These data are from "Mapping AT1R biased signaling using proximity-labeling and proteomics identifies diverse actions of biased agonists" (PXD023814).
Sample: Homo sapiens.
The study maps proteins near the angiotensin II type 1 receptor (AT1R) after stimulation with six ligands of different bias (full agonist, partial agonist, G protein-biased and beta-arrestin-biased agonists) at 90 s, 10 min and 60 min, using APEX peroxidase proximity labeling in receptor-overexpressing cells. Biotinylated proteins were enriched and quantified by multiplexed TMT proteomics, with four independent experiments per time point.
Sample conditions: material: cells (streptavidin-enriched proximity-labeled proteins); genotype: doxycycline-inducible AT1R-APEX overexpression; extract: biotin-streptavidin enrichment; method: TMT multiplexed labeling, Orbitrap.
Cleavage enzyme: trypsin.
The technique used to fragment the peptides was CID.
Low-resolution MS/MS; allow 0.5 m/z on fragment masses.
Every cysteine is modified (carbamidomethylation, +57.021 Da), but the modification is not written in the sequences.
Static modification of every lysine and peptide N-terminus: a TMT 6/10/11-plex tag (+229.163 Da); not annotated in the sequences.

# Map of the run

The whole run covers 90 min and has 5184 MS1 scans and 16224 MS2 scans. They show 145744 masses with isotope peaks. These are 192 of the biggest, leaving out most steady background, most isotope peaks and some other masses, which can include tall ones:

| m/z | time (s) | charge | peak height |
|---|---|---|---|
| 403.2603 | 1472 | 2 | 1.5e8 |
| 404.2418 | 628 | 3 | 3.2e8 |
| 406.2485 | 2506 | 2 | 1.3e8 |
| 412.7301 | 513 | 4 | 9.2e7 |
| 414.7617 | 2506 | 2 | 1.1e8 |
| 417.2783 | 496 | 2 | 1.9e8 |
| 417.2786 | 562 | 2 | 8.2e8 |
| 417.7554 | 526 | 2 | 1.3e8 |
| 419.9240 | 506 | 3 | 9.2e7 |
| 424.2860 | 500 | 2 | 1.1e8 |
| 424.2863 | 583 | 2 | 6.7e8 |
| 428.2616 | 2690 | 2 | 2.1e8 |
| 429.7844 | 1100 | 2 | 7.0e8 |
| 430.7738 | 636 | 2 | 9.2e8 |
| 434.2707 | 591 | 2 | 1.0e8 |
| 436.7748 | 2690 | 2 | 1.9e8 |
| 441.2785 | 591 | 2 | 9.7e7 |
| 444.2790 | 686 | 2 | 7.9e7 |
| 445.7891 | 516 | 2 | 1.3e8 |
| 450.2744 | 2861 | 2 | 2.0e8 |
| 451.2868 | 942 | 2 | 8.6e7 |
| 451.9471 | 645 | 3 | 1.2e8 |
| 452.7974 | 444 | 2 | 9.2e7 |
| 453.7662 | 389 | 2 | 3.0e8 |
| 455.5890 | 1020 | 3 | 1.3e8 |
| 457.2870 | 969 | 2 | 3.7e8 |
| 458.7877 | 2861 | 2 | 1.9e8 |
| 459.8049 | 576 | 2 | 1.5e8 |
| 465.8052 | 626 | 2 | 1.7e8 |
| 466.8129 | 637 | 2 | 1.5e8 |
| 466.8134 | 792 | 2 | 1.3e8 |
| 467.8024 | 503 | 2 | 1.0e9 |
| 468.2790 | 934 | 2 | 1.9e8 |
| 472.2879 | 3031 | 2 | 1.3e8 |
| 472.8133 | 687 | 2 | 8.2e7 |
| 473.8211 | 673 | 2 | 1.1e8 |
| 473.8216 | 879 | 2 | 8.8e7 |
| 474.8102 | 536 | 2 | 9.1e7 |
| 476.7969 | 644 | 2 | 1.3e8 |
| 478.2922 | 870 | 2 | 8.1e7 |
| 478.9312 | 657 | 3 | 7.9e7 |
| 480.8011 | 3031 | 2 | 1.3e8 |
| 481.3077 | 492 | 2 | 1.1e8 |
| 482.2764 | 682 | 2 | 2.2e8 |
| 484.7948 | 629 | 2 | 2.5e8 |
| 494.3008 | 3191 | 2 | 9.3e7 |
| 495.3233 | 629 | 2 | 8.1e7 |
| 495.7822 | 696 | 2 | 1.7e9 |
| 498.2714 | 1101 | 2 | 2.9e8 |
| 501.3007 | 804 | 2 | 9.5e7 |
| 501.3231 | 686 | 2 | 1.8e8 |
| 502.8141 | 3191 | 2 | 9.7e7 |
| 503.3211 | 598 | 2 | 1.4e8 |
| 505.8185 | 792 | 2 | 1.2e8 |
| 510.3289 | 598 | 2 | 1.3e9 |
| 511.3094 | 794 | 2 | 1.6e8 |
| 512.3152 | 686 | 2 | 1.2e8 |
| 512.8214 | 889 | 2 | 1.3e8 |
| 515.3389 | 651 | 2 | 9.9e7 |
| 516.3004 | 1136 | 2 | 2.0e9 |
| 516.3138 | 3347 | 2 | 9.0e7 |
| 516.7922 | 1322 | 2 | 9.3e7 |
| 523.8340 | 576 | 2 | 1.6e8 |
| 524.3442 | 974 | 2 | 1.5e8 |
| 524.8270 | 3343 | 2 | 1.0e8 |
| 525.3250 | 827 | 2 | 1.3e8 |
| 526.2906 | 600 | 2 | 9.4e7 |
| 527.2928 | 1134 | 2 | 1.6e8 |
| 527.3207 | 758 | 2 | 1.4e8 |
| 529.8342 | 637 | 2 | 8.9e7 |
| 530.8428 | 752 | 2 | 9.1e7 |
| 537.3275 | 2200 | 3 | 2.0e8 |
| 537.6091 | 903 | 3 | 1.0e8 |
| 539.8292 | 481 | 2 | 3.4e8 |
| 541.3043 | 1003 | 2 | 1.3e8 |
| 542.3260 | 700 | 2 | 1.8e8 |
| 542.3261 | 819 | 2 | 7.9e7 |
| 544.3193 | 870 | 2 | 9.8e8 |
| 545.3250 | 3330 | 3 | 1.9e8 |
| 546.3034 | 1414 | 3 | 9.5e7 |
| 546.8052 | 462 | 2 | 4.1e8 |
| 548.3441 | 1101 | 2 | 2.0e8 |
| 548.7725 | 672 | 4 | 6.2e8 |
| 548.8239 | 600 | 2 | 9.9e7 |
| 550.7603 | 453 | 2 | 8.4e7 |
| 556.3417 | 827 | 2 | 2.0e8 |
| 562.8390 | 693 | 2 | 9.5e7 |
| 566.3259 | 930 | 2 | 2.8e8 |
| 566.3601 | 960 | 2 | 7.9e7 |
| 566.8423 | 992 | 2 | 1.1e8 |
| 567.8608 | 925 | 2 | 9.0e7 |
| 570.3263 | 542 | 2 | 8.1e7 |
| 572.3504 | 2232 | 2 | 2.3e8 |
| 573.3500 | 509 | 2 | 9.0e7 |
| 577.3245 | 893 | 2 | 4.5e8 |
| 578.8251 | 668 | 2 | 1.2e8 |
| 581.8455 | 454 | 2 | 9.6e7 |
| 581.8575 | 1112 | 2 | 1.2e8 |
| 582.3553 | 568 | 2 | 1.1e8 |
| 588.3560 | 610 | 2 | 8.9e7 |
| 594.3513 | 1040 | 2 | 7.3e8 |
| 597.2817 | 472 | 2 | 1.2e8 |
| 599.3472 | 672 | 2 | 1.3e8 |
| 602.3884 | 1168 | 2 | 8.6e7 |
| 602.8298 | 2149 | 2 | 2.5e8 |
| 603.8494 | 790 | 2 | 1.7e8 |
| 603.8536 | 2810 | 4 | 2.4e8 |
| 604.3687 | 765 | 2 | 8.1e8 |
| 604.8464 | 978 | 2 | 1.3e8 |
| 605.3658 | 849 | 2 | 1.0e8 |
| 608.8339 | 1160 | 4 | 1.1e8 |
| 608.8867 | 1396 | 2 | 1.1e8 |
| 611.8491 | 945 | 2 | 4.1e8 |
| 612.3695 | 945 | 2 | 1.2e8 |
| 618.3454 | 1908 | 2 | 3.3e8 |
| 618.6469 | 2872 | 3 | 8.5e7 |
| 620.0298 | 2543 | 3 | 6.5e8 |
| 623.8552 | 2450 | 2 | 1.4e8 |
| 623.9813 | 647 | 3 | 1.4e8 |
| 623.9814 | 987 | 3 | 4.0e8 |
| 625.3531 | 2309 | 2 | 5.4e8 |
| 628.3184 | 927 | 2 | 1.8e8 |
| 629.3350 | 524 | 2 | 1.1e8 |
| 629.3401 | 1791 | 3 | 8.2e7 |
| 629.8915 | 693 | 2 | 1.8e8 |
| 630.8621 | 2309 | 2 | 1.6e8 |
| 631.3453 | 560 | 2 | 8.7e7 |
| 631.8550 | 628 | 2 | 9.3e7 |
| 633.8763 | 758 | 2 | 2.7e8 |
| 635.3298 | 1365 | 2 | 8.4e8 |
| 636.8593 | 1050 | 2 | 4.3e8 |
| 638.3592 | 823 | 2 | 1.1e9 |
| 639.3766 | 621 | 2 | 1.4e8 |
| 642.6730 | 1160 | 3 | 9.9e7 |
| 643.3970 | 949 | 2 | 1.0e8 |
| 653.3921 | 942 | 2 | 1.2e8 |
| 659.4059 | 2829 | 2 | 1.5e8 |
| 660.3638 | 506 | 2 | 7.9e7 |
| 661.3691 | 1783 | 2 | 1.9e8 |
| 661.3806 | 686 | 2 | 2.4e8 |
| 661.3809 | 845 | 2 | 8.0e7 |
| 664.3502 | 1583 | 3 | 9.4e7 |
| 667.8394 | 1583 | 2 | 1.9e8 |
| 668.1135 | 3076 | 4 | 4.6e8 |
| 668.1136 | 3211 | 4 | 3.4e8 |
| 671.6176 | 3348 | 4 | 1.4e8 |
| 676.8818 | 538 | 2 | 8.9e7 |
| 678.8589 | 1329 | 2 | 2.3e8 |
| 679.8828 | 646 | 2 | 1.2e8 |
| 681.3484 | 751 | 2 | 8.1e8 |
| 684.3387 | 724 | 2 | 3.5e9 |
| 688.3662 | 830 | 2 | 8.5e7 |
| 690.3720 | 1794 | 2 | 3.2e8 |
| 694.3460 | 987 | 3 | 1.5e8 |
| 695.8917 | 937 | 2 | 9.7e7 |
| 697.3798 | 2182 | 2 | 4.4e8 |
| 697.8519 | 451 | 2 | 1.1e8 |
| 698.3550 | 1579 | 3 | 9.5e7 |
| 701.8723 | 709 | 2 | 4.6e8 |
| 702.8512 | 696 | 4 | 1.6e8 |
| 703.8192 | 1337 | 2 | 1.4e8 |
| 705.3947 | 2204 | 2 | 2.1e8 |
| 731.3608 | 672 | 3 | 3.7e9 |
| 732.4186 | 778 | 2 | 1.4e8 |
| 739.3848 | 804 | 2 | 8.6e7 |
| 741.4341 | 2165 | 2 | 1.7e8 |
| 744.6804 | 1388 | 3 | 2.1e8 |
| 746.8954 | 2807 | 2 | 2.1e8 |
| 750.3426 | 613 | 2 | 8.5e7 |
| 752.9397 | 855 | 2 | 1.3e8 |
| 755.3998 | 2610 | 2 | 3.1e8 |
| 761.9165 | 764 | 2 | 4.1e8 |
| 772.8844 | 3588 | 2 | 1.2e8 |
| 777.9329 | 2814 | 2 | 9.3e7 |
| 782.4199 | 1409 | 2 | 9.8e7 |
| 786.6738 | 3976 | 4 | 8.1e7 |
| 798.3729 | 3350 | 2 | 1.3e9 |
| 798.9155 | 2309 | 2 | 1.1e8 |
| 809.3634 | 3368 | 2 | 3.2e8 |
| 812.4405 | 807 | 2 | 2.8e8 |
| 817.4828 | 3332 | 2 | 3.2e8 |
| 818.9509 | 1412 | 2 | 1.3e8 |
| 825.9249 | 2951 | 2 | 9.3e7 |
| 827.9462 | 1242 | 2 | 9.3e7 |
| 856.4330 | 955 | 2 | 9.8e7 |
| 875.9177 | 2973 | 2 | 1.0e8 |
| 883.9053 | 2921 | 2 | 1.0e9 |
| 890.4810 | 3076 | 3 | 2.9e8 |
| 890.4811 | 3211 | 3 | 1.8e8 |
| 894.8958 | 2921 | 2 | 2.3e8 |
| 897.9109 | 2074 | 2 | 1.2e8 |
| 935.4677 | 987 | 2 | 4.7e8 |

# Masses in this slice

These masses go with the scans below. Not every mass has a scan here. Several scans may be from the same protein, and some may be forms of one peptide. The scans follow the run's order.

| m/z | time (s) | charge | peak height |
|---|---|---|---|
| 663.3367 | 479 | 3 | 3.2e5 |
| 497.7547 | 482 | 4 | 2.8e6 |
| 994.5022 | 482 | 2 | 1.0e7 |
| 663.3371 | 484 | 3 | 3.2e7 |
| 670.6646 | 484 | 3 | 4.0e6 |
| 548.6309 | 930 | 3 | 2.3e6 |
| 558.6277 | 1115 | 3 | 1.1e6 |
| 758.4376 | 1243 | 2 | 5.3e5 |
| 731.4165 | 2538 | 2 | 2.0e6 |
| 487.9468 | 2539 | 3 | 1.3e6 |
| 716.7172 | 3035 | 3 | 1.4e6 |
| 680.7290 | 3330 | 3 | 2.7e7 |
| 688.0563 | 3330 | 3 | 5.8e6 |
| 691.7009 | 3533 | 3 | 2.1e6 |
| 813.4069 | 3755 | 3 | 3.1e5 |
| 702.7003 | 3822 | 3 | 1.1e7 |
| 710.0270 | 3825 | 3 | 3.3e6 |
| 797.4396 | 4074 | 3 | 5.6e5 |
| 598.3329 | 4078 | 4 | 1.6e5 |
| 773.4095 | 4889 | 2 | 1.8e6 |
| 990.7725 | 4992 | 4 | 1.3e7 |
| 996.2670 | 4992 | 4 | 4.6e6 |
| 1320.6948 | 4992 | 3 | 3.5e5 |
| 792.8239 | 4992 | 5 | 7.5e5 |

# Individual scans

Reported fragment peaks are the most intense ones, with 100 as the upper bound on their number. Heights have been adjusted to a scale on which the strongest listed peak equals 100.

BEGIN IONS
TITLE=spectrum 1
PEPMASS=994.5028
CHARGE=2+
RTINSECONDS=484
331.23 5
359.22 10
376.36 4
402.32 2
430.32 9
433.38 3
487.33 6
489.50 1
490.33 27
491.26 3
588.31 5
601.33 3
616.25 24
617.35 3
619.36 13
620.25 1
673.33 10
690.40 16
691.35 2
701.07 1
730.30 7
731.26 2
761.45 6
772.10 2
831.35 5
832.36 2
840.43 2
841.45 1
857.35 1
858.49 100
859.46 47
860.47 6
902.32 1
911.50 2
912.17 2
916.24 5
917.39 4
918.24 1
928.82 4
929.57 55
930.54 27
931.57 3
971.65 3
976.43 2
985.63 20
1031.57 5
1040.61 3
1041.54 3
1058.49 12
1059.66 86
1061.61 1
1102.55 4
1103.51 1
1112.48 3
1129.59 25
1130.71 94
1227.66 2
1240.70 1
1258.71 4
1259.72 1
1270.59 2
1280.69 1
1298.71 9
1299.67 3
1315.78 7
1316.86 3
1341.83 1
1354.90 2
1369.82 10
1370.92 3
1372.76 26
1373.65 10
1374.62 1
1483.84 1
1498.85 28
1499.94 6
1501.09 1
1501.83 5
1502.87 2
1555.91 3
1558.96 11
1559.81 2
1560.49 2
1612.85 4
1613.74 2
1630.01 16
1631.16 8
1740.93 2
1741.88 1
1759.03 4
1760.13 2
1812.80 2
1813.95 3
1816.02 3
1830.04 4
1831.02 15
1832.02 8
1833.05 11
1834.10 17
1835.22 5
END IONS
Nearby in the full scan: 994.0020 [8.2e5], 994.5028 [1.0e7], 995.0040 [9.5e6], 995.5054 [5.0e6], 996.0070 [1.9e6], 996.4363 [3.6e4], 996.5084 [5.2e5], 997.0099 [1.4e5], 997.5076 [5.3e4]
Peak identities: 331.23 (a1), 359.22 (b1), 376.36 (y1), 430.32 (b2), 433.38 (y2), 487.33 (b3), 490.33 (y3), 491.26 (y3 M+1), 588.31 (a4), 601.33 (y4-H2O), 616.25 (b4), 617.35 (b4 M+1), 619.36 (y4), 620.25 (y4 M+1), 673.33 (b5), 690.40 (y5), 691.35 (y5 M+1), 730.30 (b6), 731.26 (b6 M+1), 761.45 (y6), 831.35 (a7), 840.43 (y7-H2O), 858.49 (y7), 929.57 (y8), 985.63 (p-H2O++), 1031.57 (a9), 1040.61 (y9-H2O), 1058.49 (y9), 1059.66 (b9), 1102.55 (a10), 1112.48 (b10-H2O), 1129.59 (y10), 1130.71 (b10), 1227.66 (b11), 1258.71 (y11), 1259.72 (y11 M+1), 1298.71 (b12), 1299.67 (b12 M+1), 1315.78 (y12), 1316.86 (y12 M+1), 1369.82 (b13), 1370.92 (b13 M+1), 1372.76 (y13), 1373.65 (y13 M+1), 1498.85 (b14), 1499.94 (b14 M+1), 1501.83 (y14), 1502.87 (y14 M+1), 1555.91 (b15), 1558.96 (y15), 1559.81 (y15 M+1), 1630.01 (y16), 1631.16 (y16 M+1)
Candidate peptides:
* EAGEGGEAEAPAAEGGK (firm, 99%)

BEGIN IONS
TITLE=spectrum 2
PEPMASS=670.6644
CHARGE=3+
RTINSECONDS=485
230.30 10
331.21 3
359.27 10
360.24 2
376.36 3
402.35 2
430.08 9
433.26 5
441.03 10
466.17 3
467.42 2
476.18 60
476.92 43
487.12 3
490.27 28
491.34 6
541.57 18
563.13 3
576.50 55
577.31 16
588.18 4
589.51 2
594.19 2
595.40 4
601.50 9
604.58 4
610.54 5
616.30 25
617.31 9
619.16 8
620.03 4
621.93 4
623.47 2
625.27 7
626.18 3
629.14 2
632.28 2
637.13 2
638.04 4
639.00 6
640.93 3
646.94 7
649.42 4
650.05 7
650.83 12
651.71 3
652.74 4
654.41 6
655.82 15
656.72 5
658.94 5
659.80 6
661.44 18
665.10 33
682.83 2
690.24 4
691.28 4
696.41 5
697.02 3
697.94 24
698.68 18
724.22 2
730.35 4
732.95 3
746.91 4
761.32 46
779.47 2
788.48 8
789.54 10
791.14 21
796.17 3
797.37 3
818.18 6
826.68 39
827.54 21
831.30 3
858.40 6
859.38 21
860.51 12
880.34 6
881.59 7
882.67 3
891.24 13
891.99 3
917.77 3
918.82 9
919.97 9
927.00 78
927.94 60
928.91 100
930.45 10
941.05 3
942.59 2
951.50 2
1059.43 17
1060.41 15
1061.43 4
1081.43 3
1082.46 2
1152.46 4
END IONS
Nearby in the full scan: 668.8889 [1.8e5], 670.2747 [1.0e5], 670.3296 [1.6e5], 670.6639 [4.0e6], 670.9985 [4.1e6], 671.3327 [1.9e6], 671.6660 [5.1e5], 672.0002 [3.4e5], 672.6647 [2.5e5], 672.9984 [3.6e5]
Peak identities: none made
Candidate peptides: not identified

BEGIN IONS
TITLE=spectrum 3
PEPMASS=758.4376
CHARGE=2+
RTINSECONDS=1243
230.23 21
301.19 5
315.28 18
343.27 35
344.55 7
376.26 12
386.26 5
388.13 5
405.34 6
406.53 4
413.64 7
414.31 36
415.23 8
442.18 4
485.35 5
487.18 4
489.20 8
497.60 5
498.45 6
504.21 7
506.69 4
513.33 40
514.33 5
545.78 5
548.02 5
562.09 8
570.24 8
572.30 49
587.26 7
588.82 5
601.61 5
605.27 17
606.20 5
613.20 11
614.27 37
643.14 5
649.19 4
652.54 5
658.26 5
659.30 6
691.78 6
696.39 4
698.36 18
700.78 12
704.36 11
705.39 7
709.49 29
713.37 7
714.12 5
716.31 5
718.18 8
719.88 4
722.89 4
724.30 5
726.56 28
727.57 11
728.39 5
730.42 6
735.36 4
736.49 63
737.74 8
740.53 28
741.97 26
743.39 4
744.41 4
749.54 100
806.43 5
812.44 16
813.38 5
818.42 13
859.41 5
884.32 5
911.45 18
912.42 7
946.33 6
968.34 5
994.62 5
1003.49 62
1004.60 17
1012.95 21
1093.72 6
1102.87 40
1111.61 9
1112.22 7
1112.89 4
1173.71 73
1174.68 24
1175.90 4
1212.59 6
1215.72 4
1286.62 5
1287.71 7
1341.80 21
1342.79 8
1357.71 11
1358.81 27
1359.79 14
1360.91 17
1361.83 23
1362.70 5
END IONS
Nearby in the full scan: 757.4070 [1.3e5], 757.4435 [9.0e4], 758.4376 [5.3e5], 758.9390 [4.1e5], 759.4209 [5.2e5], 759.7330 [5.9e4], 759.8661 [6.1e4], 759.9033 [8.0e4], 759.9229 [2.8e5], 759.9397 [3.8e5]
Peak identities: 315.28 (a1), 343.27 (b1), 386.26 (a2), 388.13 (y3-NH3), 405.34 (y3), 414.31 (b2), 415.23 (b2 M+1), 485.35 (a3), 487.18 (y4-NH3), 504.21 (y4), 513.33 (b3), 514.33 (b3 M+1), 605.27 (y5), 606.20 (y5 M+1), 698.36 (b5), 704.36 (y6), 749.54 (p-H2O++), 812.44 (b6), 813.38 (b6 M+1), 818.42 (y7), 911.45 (b7), 912.42 (b7 M+1), 994.62 (b8-H2O), 1003.49 (y9), 1004.60 (y9 M+1), 1093.72 (b9-H2O), 1102.87 (y10), 1111.61 (b9), 1173.71 (y11), 1174.68 (y11 M+1), 1212.59 (b10), 1341.80 (b11), 1342.79 (b11 M+1)
Candidate peptides:
* IAVGQNVTVTER (firm, 99%)

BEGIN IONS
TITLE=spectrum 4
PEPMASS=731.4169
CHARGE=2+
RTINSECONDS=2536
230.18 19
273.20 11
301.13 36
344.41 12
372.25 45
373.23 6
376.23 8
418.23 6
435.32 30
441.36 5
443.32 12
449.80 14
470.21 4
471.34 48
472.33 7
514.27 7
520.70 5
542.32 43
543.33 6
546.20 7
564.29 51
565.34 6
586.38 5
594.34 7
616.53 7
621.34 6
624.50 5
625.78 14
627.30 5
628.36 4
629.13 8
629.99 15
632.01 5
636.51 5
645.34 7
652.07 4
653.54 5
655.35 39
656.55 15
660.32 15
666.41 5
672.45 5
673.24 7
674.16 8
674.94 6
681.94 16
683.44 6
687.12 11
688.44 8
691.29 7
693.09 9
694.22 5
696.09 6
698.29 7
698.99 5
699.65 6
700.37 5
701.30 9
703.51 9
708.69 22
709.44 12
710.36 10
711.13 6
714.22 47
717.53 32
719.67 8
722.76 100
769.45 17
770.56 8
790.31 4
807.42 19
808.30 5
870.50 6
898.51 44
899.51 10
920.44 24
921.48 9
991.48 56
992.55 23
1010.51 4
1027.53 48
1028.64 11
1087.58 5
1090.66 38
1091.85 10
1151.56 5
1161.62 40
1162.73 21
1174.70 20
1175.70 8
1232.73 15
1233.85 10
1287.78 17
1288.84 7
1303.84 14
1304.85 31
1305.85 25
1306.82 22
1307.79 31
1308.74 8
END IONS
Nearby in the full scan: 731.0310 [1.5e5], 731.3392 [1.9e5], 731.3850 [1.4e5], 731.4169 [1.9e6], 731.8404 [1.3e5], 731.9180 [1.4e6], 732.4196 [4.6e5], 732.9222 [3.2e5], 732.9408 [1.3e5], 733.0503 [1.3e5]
Peak identities: 273.20 (a1), 301.13 (b1), 372.25 (b2), 373.23 (b2 M+1), 418.23 (y3-NH3), 435.32 (y3), 443.32 (a3), 471.34 (b3), 472.33 (b3 M+1), 514.27 (a4), 542.32 (b4), 543.33 (b4 M+1), 564.29 (y4), 565.34 (y4 M+1), 655.35 (b5), 656.55 (b5 M+1), 722.76 (p-H2O++), 769.45 (b6), 770.56 (b6 M+1), 790.31 (y6-NH3), 807.42 (y6), 808.30 (y6 M+1), 870.50 (a7), 898.51 (b7), 899.51 (b7 M+1), 920.44 (y7), 921.48 (y7 M+1), 991.48 (y8), 992.55 (y8 M+1), 1010.51 (b8-NH3), 1027.53 (b8), 1028.64 (b8 M+1), 1090.66 (y9), 1091.85 (y9 M+1), 1161.62 (y10), 1162.73 (y10 M+1), 1174.70 (b9), 1175.70 (b9 M+1), 1287.78 (b10), 1288.84 (b10 M+1)
Candidate peptides:
* AAVALNEEFLR (firm, 99%)

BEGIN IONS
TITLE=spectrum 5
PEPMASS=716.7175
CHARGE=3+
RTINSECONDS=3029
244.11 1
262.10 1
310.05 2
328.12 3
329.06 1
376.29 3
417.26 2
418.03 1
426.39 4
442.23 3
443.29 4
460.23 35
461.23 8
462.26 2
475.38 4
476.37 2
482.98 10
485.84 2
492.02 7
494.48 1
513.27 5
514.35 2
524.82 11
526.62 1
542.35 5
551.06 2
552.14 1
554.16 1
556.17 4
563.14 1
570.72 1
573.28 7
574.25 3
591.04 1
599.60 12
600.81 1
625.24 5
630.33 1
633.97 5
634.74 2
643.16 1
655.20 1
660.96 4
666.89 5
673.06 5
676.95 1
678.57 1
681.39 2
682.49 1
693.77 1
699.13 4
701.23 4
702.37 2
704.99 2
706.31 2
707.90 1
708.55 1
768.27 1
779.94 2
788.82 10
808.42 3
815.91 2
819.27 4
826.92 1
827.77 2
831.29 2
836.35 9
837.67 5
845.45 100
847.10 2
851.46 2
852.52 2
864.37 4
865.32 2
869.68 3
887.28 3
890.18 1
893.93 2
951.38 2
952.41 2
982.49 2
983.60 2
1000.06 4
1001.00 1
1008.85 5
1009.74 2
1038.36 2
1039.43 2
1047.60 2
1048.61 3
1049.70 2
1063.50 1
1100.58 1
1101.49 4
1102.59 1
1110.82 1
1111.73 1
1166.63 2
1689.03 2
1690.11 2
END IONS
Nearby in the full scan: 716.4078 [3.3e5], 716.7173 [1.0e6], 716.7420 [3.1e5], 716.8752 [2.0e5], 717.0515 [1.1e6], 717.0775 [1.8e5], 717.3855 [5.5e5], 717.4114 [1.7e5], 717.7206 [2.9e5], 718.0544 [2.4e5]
Peak identities: 460.23 (y4), 461.23 (y4 M+1), 482.98 (b8-H2O++), 513.27 (b3), 514.35 (b3 M+1), 573.28 (y5), 574.25 (y5 M+1), 599.60 (b10++), 633.97 (b11-H2O++), 681.39 (b5), 682.49 (b5 M+1), 701.23 (y6), 788.82 (b13++), 836.35 (b14-H2O++ or b14-NH3++), 845.45 (b14++), 851.46 (b7-H2O), 864.37 (y7), 865.32 (y7 M+1), 869.68 (b7), 982.49 (b8), 1038.36 (y9), 1039.43 (y9 M+1)
Candidate peptides:
* VLAPASTLQSSYQIPTEN (firm, 99%)

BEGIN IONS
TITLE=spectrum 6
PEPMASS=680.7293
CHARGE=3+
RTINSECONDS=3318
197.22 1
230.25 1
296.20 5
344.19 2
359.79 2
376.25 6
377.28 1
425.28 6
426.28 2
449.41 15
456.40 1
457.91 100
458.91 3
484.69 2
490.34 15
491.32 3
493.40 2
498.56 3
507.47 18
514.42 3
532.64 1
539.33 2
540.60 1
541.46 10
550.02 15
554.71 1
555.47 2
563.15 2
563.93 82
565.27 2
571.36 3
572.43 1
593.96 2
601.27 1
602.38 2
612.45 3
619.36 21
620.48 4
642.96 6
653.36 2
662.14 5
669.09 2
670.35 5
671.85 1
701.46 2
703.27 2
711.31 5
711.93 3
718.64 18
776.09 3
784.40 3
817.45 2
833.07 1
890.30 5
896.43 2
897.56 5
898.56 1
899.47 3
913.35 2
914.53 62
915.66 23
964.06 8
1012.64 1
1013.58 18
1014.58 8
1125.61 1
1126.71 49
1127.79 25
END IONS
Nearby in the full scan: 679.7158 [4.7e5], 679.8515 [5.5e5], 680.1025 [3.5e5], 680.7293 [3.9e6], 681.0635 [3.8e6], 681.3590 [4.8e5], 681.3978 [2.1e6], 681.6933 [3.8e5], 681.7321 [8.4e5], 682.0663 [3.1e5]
Peak identities: 376.25 (y1), 377.28 (y1 M+1), 457.91 (y6++), 490.34 (y2), 491.32 (y2 M+1), 507.47 (b7++), 514.42 (y7++), 563.93 (b8++), 612.45 (b9++), 619.36 (y3), 620.48 (y3 M+1), 662.14 (b10++), 670.35 (b4), 776.09 (b12++), 897.56 (y6-NH3), 898.56 (y6-NH3 M+1), 899.47 (b6), 914.53 (y6), 915.66 (y6 M+1), 1013.58 (b7), 1014.58 (b7 M+1), 1126.71 (b8), 1127.79 (b8 M+1)
Candidate peptides:
* ILDVNDNIPVVENK (firm, 99%)

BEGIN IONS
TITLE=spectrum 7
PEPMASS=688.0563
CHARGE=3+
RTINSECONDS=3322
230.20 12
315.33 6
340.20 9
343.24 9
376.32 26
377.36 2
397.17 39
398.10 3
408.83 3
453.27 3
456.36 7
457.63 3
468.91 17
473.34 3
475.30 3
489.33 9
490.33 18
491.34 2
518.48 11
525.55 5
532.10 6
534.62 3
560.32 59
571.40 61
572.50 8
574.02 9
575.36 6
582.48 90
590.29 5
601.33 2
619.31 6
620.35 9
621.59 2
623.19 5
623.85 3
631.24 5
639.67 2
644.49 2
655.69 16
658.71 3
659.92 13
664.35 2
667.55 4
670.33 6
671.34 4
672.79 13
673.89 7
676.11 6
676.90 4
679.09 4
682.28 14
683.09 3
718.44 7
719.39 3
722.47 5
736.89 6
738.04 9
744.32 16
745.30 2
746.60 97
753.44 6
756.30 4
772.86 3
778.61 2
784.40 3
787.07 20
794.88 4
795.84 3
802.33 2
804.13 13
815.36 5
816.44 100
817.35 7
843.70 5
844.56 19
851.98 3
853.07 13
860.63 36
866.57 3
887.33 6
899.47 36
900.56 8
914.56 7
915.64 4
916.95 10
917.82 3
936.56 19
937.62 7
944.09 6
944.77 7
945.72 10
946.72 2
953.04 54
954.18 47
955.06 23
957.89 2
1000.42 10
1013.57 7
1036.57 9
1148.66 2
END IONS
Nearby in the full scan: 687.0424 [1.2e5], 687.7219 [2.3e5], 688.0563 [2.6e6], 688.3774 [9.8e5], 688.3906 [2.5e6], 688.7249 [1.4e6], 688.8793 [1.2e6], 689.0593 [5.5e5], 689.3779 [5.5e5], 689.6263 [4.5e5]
Peak identities: none made
Candidate peptides: not identified

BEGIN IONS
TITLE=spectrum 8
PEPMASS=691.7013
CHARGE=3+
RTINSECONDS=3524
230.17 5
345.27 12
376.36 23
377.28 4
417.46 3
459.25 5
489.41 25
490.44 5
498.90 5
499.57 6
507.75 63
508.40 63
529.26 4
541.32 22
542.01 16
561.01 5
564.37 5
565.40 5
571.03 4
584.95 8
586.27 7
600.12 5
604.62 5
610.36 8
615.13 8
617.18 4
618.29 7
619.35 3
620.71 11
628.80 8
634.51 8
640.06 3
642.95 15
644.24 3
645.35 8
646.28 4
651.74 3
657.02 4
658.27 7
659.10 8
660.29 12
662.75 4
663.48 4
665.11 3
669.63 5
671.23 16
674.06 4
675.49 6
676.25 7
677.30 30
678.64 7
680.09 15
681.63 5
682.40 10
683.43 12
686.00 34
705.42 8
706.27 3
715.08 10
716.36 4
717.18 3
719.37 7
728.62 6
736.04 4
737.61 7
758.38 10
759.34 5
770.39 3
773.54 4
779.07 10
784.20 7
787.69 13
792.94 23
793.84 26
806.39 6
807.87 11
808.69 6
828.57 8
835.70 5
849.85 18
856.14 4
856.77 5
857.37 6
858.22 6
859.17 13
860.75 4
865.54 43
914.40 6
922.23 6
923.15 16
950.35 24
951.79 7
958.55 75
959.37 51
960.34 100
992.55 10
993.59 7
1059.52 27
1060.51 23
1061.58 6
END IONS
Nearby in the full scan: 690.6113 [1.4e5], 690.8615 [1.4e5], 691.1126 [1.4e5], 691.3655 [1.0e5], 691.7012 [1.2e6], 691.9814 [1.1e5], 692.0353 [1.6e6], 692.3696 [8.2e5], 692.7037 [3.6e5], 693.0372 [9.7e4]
Peak identities: 345.27 (b1), 376.36 (y1), 377.28 (y1 M+1), 459.25 (b2), 489.41 (y2), 490.44 (y2 M+1), 541.32 (b7++), 584.95 (b8++), 615.13 (y9++), 618.29 (y3), 619.35 (y3 M+1), 645.35 (b3), 646.28 (b3 M+1), 686.00 (p-H2O+++), 705.42 (y4), 706.27 (y4 M+1), 715.08 (y11++), 758.38 (b4), 759.34 (b4 M+1), 792.94 (b12++), 806.39 (y5), 807.87 (y12++), 849.85 (b13++), 992.55 (y7), 993.59 (y7 M+1)
Candidate peptides:
* DNWISVDSVTSEIK and a sodium ion in place of a proton (+21.982 Da), position not fixed by the fragments (tentative, 40%)
* another sequence or form (tentative, 60%)

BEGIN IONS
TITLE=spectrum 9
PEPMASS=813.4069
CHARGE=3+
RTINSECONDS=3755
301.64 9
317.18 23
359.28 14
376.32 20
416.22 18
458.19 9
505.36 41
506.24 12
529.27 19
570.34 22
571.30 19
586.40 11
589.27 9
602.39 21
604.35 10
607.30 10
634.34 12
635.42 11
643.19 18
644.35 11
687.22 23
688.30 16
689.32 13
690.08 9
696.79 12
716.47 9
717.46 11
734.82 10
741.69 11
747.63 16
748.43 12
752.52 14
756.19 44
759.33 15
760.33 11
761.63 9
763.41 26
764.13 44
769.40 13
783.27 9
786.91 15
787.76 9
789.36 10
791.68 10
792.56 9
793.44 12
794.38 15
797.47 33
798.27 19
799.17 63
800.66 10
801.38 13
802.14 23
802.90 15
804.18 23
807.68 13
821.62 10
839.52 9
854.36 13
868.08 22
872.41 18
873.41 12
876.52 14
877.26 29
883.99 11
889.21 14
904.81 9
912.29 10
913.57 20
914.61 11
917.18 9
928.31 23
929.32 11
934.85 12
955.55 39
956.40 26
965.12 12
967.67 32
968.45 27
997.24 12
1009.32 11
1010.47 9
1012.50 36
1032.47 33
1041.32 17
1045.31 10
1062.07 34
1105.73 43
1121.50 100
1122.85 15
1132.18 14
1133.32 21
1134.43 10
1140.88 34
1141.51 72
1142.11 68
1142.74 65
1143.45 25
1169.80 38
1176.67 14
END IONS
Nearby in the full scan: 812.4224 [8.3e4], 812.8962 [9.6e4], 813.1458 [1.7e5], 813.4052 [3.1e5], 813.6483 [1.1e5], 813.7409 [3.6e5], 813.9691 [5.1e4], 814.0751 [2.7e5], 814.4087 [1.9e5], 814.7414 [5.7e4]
Peak identities: 317.18 (b1), 376.32 (y1), 416.22 (b2), 505.36 (y2), 506.24 (y2 M+1), 529.27 (b3), 586.40 (b4), 634.34 (y3), 756.19 (b12++), 763.41 (y10++), 797.47 (y4), 807.68 (p-H2O+++), 821.62 (b13++), 876.52 (y12++), 913.57 (b7), 914.61 (b7 M+1), 928.31 (y5), 929.32 (y5 M+1), 955.55 (y14++), 967.67 (b15++), 1176.67 (y7)
Candidate peptides:
* SVIGTPEFMAPEMYEEK and a sodium ion in place of a proton (+21.982 Da), position not fixed by the fragments (good, 90%)

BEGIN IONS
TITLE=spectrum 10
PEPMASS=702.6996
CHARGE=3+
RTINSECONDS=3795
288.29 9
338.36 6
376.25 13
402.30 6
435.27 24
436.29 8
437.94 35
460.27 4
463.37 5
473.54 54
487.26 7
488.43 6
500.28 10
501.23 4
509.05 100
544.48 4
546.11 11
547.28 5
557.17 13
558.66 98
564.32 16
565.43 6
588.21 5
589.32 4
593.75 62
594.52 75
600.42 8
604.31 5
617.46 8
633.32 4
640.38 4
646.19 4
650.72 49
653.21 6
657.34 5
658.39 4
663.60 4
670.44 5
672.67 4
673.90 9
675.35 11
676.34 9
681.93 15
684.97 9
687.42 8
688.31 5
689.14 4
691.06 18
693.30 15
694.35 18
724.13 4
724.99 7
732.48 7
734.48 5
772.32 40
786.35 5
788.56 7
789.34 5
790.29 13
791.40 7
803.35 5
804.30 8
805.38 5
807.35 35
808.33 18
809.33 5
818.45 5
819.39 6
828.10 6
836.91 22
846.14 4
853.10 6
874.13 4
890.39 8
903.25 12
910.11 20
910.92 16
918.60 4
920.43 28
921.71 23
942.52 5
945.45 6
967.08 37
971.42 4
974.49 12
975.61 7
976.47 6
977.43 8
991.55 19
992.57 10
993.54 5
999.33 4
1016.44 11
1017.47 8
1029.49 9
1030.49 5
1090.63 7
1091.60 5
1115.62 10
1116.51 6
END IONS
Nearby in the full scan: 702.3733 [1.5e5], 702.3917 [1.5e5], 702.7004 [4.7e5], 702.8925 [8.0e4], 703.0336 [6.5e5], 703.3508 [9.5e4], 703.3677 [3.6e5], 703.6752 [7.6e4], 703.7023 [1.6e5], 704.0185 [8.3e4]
Relative to scan 4, the neutral mass is about 644.26 Da heavier. Shared peaks include that scan's y3, y4, y6, y7, y8 and y9. Moved by the same mass: scan 4's b1 to 945.45 (b8 here), b2 to 1016.44 (b9 here), b3 to 1115.62 (b10 here).
Peak identities: 288.29 (y2), 435.27 (y3), 436.29 (y3 M+1), 437.94 (b7++), 509.05 (b9++), 546.11 (y9++), 558.66 (b10++), 564.32 (y4), 565.43 (y4 M+1), 593.75 (b11++), 604.31 (b4), 650.72 (b12++), 657.34 (b5-H2O), 675.35 (b5), 693.30 (y5), 772.32 (b14++), 786.35 (b6-NH3), 803.35 (b6), 807.35 (y6), 808.33 (y6 M+1), 836.91 (b15++), 910.11 (b16++), 920.43 (y7), 945.45 (b8), 974.49 (y8-NH3), 975.61 (y8-NH3 M+1), 991.55 (y8), 992.57 (y8 M+1), 1016.44 (b9), 1017.47 (b9 M+1), 1090.63 (y9), 1091.60 (y9 M+1), 1115.62 (b10), 1116.51 (b10 M+1)
Candidate peptides:
* DMAGAQAAAVALNEEFLR (firm, 99%)

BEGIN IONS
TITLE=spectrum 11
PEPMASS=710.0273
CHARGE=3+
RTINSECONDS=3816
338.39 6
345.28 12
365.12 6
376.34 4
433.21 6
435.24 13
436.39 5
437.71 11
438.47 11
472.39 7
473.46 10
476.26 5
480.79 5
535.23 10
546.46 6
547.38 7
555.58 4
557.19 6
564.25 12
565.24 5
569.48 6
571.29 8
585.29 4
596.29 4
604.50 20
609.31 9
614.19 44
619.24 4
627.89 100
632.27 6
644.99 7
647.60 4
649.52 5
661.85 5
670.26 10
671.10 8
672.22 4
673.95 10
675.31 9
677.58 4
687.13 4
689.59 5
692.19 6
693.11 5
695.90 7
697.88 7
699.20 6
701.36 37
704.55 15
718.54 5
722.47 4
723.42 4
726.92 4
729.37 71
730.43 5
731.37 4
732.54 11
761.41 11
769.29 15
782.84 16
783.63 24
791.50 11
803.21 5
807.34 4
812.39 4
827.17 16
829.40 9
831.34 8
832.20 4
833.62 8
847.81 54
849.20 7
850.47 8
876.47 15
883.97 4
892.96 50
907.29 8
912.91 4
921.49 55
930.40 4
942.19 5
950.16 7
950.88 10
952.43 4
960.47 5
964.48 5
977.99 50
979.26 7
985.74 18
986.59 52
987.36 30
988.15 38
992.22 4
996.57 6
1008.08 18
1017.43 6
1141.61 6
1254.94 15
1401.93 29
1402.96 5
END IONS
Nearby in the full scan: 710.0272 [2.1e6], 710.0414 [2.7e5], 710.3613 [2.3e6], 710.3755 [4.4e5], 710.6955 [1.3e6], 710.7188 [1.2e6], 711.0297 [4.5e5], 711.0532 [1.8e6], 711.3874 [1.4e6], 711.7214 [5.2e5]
Compared with scan 10, the neutral mass is about 21.98 Da heavier. The peaks in common include that scan's b4, b5, y3 and y4. Moved by the same mass, divided by the ion's charge: scan 10's b15++ to 847.81, y6 to 829.40.
Peak identities: 345.28 (b1), 435.24 (y3), 436.39 (y3 M+1), 473.46 (b8++), 476.26 (b2), 546.46 (y4-H2O), 564.25 (y4), 565.24 (y4 M+1), 604.50 (b4), 627.89 (y11++), 675.31 (b5), 791.50 (y15++), 827.17 (y16++), 829.40 (y6), 847.81 (b15++), 996.57 (y8-NH3), 1254.94 (y11)
Candidate peptides:
* DMAGAQAAAVALNEEFLR and a sodium ion in place of a proton (+21.982 Da), position not fixed by the fragments (good, 90%)

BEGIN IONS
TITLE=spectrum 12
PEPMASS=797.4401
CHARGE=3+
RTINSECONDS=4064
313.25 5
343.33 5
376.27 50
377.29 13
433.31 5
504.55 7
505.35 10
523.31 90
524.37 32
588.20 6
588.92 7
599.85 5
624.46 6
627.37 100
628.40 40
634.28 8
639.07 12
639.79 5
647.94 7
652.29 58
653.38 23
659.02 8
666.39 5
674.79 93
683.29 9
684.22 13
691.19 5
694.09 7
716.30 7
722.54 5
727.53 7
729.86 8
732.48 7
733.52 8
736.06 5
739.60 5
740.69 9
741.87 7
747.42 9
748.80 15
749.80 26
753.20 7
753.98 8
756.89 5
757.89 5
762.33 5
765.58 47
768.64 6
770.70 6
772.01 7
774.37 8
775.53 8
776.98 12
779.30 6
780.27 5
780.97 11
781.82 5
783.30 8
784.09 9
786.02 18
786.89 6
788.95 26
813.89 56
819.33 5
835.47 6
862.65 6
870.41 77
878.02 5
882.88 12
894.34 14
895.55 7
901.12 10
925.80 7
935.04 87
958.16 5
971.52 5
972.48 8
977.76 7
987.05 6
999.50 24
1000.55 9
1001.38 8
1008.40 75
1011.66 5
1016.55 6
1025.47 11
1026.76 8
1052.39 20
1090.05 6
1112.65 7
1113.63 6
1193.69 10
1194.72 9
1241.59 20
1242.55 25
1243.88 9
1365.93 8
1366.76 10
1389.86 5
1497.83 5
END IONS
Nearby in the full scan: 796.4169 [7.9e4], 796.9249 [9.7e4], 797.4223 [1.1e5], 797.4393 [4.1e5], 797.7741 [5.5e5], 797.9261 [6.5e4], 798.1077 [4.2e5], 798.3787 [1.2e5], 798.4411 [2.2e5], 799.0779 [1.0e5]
Peak identities: 343.33 (b1), 376.27 (y1), 377.29 (y1 M+1), 505.35 (y2-H2O), 523.31 (y2), 524.37 (y2 M+1), 627.37 (b4), 628.40 (b4 M+1), 639.07 (b11-H2O++), 647.94 (b11++), 652.29 (y3), 653.38 (y3 M+1), 683.29 (b12++ or y10-H2O++), 747.42 (y4-H2O), 748.80 (b13++), 756.89 (y11++), 765.58 (y4), 813.89 (b14++), 870.41 (b15++), 882.88 (y14++), 894.34 (y5), 999.50 (b17-H2O++ or b17-NH3++), 1008.40 (b17++), 1025.47 (y6), 1193.69 (b10), 1194.72 (b10 M+1)
Candidate peptides:
* LGQVPPGESVTAMELEFK (firm, 99%)

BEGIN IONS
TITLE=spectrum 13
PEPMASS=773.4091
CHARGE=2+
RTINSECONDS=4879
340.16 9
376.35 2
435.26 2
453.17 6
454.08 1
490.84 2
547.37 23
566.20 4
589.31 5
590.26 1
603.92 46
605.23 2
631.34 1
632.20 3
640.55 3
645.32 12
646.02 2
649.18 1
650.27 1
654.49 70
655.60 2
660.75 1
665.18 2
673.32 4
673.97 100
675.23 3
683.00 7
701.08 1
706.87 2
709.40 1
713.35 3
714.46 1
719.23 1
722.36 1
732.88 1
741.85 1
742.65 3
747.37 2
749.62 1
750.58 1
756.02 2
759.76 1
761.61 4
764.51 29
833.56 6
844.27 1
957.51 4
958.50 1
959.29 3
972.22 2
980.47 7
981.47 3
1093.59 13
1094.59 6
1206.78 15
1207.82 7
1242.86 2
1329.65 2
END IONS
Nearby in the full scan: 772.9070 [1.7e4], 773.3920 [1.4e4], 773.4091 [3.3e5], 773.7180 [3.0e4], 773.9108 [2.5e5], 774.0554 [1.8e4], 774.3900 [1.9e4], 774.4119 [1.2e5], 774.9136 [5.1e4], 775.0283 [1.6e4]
Peak identities: 340.16 (y3), 453.17 (y4), 454.08 (y4 M+1), 566.20 (y5), 589.31 (b3), 590.26 (b3 M+1), 713.35 (y6), 714.46 (y6 M+1), 764.51 (p-H2O++), 833.56 (b5), 957.51 (y8), 958.50 (y8 M+1), 980.47 (b6), 981.47 (b6 M+1), 1093.59 (b7), 1094.59 (b7 M+1), 1206.78 (b8), 1207.82 (b8 M+1)
Candidate peptides:
* EETPFFLLTGY (firm, 99%)

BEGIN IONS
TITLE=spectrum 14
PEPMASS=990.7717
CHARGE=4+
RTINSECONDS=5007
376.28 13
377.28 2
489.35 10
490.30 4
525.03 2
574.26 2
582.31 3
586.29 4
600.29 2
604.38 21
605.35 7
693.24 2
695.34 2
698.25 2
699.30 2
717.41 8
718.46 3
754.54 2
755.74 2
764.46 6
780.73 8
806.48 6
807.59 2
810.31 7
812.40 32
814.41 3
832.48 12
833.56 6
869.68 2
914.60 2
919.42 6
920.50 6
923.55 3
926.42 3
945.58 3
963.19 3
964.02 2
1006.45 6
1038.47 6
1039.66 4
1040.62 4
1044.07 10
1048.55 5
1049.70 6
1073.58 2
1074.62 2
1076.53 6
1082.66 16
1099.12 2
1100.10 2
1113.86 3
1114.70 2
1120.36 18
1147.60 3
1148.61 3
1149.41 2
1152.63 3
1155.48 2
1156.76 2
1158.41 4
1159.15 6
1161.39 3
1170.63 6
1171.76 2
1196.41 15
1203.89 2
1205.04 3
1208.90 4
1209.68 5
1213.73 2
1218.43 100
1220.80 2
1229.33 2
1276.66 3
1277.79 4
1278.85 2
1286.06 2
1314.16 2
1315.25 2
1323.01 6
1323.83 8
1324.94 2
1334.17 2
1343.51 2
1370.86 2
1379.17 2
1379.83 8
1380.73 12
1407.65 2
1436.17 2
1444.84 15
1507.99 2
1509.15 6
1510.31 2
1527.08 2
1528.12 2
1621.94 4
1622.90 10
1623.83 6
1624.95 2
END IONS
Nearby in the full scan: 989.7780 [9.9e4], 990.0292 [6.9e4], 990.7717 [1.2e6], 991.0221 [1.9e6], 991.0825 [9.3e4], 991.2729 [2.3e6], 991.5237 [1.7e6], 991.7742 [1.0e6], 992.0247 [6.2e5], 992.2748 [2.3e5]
Peak identities: 376.28 (y1), 377.28 (y1 M+1), 489.35 (y2), 490.30 (y2 M+1), 604.38 (y3), 605.35 (y3 M+1), 717.41 (y4), 718.46 (y4 M+1), 780.73 (y16+++), 806.48 (b5), 807.59 (b5 M+1), 832.48 (y5), 833.56 (y5 M+1), 919.42 (b6), 945.58 (y6), 1048.55 (b7), 1147.60 (b8), 1276.66 (b9)
Candidate peptides:
* GYGWLLEVEDDDPEDNKPLLEELDIDLK (firm, 99%)

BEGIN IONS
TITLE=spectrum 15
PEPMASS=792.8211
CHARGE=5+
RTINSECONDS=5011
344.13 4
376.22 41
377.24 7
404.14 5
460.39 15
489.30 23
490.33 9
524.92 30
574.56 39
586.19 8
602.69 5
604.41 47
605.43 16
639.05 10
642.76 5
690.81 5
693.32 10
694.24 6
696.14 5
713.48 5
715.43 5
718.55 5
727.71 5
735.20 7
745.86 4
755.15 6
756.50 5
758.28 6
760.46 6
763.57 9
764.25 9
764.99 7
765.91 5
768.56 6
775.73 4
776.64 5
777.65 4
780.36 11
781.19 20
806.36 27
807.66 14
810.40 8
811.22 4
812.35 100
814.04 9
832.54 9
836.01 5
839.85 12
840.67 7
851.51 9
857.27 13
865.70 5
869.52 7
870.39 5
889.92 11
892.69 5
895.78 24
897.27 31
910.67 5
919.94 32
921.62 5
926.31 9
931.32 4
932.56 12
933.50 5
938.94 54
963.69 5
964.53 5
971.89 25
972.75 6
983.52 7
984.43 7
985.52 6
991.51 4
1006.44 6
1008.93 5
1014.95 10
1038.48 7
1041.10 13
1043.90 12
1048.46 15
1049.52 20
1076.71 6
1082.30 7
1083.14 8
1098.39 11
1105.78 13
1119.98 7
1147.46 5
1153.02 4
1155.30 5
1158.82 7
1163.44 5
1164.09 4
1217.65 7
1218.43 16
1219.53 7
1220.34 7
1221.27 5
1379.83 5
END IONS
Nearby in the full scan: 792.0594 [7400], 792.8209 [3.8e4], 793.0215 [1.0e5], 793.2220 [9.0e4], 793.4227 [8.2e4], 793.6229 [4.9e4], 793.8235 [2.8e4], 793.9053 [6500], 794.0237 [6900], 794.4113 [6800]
Same neutral mass as scan 14, in a different charge state and at about the same time. The peaks in common include scan 14's b5, b7, y1, y2, y3, y5 and y16+++.
Peak identities: 376.22 (y1), 377.24 (y1 M+1), 460.39 (b6++), 489.30 (y2), 490.33 (y2 M+1), 524.92 (b7++), 574.56 (b8++), 604.41 (y3), 605.43 (y3 M+1), 693.32 (b4), 694.24 (b4 M+1), 780.36 (y16+++), 806.36 (b5), 832.54 (y5), 857.27 (y18+++), 895.78 (y19+++), 938.94 (y20+++), 1048.46 (b7), 1217.65 (b17++)
Candidate peptides:
* GYGWLLEVEDDDPEDNKPLLEELDIDLK (firm, 99%)

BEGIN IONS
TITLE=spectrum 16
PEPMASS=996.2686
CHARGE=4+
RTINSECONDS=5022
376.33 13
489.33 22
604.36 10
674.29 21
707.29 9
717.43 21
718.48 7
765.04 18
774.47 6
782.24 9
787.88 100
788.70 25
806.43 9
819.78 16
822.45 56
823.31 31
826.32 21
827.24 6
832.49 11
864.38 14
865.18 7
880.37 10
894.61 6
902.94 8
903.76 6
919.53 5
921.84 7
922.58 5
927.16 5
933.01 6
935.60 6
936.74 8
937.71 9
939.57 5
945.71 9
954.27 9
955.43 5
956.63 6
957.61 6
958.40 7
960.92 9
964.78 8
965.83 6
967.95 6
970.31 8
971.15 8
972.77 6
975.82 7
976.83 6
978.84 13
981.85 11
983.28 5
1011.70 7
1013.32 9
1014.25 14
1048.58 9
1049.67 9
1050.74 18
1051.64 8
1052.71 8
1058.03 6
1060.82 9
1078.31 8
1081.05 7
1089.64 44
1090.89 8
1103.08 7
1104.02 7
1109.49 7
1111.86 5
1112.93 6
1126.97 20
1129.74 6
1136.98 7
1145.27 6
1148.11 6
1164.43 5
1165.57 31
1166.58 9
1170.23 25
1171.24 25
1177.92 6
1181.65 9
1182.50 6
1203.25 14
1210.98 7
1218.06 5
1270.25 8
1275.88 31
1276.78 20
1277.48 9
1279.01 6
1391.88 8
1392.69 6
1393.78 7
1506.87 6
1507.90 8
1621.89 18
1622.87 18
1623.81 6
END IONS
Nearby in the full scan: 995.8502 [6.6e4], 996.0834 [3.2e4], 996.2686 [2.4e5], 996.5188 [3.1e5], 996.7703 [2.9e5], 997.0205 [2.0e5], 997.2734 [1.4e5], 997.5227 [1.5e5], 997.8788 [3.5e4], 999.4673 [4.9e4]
Peak identities: none made
Candidate peptides: none found

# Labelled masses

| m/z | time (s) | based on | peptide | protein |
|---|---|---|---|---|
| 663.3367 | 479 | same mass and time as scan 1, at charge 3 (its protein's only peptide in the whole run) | EAGEGGEAEAPAAEGGK | MARCKS (rests on one peptide) |
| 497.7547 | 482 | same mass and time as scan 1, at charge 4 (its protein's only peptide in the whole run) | EAGEGGEAEAPAAEGGK | MARCKS (rests on one peptide) |
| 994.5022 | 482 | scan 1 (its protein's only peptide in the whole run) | EAGEGGEAEAPAAEGGK | MARCKS (rests on one peptide) |
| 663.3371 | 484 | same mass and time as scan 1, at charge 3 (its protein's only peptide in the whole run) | EAGEGGEAEAPAAEGGK | MARCKS (rests on one peptide) |
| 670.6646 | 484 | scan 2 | no label | - |
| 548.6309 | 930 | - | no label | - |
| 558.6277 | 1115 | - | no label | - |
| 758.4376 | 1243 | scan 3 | IAVGQNVTVTER | DSG2 |
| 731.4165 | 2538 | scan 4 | AAVALNEEFLR | DSG2 |
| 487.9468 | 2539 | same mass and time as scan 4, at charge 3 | AAVALNEEFLR | DSG2 |
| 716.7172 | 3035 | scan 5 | VLAPASTLQSSYQIPTEN | DSG2 |
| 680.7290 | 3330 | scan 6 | ILDVNDNIPVVENK | DSG2 |
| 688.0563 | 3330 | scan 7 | no label | - |
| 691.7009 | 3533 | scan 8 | DNWISVDSVTSEIK + a sodium ion in place of a proton (+21.982 Da) (site open) (only a guess) | DSG2, if the peptide is right |
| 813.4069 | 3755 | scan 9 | SVIGTPEFMAPEMYEEK + a sodium ion in place of a proton (+21.982 Da) (site open) | WNK1 (or a close relative) |
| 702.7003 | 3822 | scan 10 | DMAGAQAAAVALNEEFLR | DSG2 |
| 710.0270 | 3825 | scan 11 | DMAGAQAAAVALNEEFLR and a sodium ion in place of a proton (+21.982 Da), position not fixed by the fragments | DSG2 |
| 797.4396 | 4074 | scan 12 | LGQVPPGESVTAMELEFK | PTPRF |
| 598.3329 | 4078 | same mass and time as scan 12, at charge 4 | LGQVPPGESVTAMELEFK | PTPRF |
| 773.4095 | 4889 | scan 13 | EETPFFLLTGY | DSG2 |
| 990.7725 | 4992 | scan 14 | GYGWLLEVEDDDPEDNKPLLEELDIDLK | YIPF4 |
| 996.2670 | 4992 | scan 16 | no label | - |
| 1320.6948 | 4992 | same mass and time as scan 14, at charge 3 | GYGWLLEVEDDDPEDNKPLLEELDIDLK | YIPF4 |
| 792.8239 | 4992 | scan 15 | GYGWLLEVEDDDPEDNKPLLEELDIDLK | YIPF4 |

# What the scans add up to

- Scans 3, 4, 5, 6, 10, 11 and 13: 6 peptides of Desmoglein-2 (DSG2, Q14126). These scans cover residues 120-130, 262-275, 756-773 and 1038-1067 of its 1118 residues. Scan 8 may belong here too.